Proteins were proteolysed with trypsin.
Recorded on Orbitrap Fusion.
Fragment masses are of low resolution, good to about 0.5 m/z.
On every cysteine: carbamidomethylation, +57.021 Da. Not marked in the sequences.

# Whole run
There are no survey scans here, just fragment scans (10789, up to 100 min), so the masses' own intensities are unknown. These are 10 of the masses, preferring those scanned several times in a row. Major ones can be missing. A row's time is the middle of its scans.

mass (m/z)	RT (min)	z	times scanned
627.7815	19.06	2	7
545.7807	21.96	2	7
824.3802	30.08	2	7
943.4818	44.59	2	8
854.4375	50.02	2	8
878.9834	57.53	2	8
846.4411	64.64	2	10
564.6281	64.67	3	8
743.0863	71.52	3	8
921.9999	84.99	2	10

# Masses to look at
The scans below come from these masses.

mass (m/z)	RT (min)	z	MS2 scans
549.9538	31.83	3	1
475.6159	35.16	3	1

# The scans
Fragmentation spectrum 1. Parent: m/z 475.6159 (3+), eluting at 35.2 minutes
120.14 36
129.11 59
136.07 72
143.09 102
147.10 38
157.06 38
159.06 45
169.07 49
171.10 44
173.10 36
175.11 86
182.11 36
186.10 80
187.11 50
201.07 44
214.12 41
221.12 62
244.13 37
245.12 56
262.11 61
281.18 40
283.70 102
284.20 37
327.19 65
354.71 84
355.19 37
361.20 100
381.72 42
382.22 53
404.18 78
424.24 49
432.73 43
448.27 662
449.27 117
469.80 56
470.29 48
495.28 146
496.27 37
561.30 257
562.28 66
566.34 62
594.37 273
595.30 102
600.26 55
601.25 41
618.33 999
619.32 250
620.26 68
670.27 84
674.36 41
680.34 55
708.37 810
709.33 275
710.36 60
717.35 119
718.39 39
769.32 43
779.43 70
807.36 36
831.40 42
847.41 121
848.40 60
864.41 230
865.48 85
Sequence: GIRPAVNVGLSVSR (almost certain, 99%)
Interpreted peaks: 175.11 -> y1 | 262.11 -> y2 | 361.20 -> y3 | 448.27 -> y4 | 561.30 -> y5 | 618.33 -> y6 | 717.35 -> y7 | 831.40 -> y8 | 171.10 -> b2 | 327.19 -> b3 | 424.24 -> b4 | 495.28 -> b5 | 594.37 -> b6 | 708.37 -> b7 | 354.71 -> b7 2+ | 404.18 -> b8 2+ | 864.41 -> b9 | 432.73 -> b9 2+ | 157.06 -> y1-H2O | 244.13 -> y2-H2O | 245.12 -> y2-NH3 | 847.41 -> b9-NH3 | 143.09 -> a2 | 449.27 -> y4 isotope | 496.27 -> b5 isotope | 562.28 -> y5 isotope | 595.30 -> b6 isotope | 619.32 -> y6 isotope | 709.33 -> b7 isotope | 718.39 -> y7 isotope | 848.40 -> b9-NH3 isotope | 865.48 -> b9 isotope

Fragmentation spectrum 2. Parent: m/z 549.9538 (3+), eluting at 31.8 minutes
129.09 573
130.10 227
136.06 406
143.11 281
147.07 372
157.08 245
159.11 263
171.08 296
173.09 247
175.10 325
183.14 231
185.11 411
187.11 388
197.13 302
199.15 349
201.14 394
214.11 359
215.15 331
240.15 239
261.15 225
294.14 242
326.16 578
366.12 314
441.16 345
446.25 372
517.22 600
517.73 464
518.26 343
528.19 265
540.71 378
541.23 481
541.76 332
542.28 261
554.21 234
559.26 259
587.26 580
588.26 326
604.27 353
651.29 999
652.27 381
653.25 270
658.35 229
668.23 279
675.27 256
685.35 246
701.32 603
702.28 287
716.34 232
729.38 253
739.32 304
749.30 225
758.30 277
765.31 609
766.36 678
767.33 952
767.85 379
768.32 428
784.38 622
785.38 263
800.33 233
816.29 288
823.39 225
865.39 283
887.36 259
Sequence: QKELEGVVNPIM(+15.99)M(+15.99)K (almost certain, 99%)
Interpreted peaks: 147.07 -> y1 | 294.14 -> y2 | 441.16 -> y3 | 554.21 -> y4 | 651.29 -> y5 | 765.31 -> y6 | 685.35 -> b6 | 784.38 -> b7 | 604.27 -> b11 2+ | 240.15 -> b2-NH3 | 668.23 -> b6-NH3 | 129.09 -> y1-H2O or b2 2+ | 652.27 -> y5 isotope | 785.38 -> b7 isotope

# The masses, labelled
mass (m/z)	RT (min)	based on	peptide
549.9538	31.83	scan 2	QKELEGVVNPIM(+15.99)M(+15.99)K
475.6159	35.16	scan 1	GIRPAVNVGLSVSR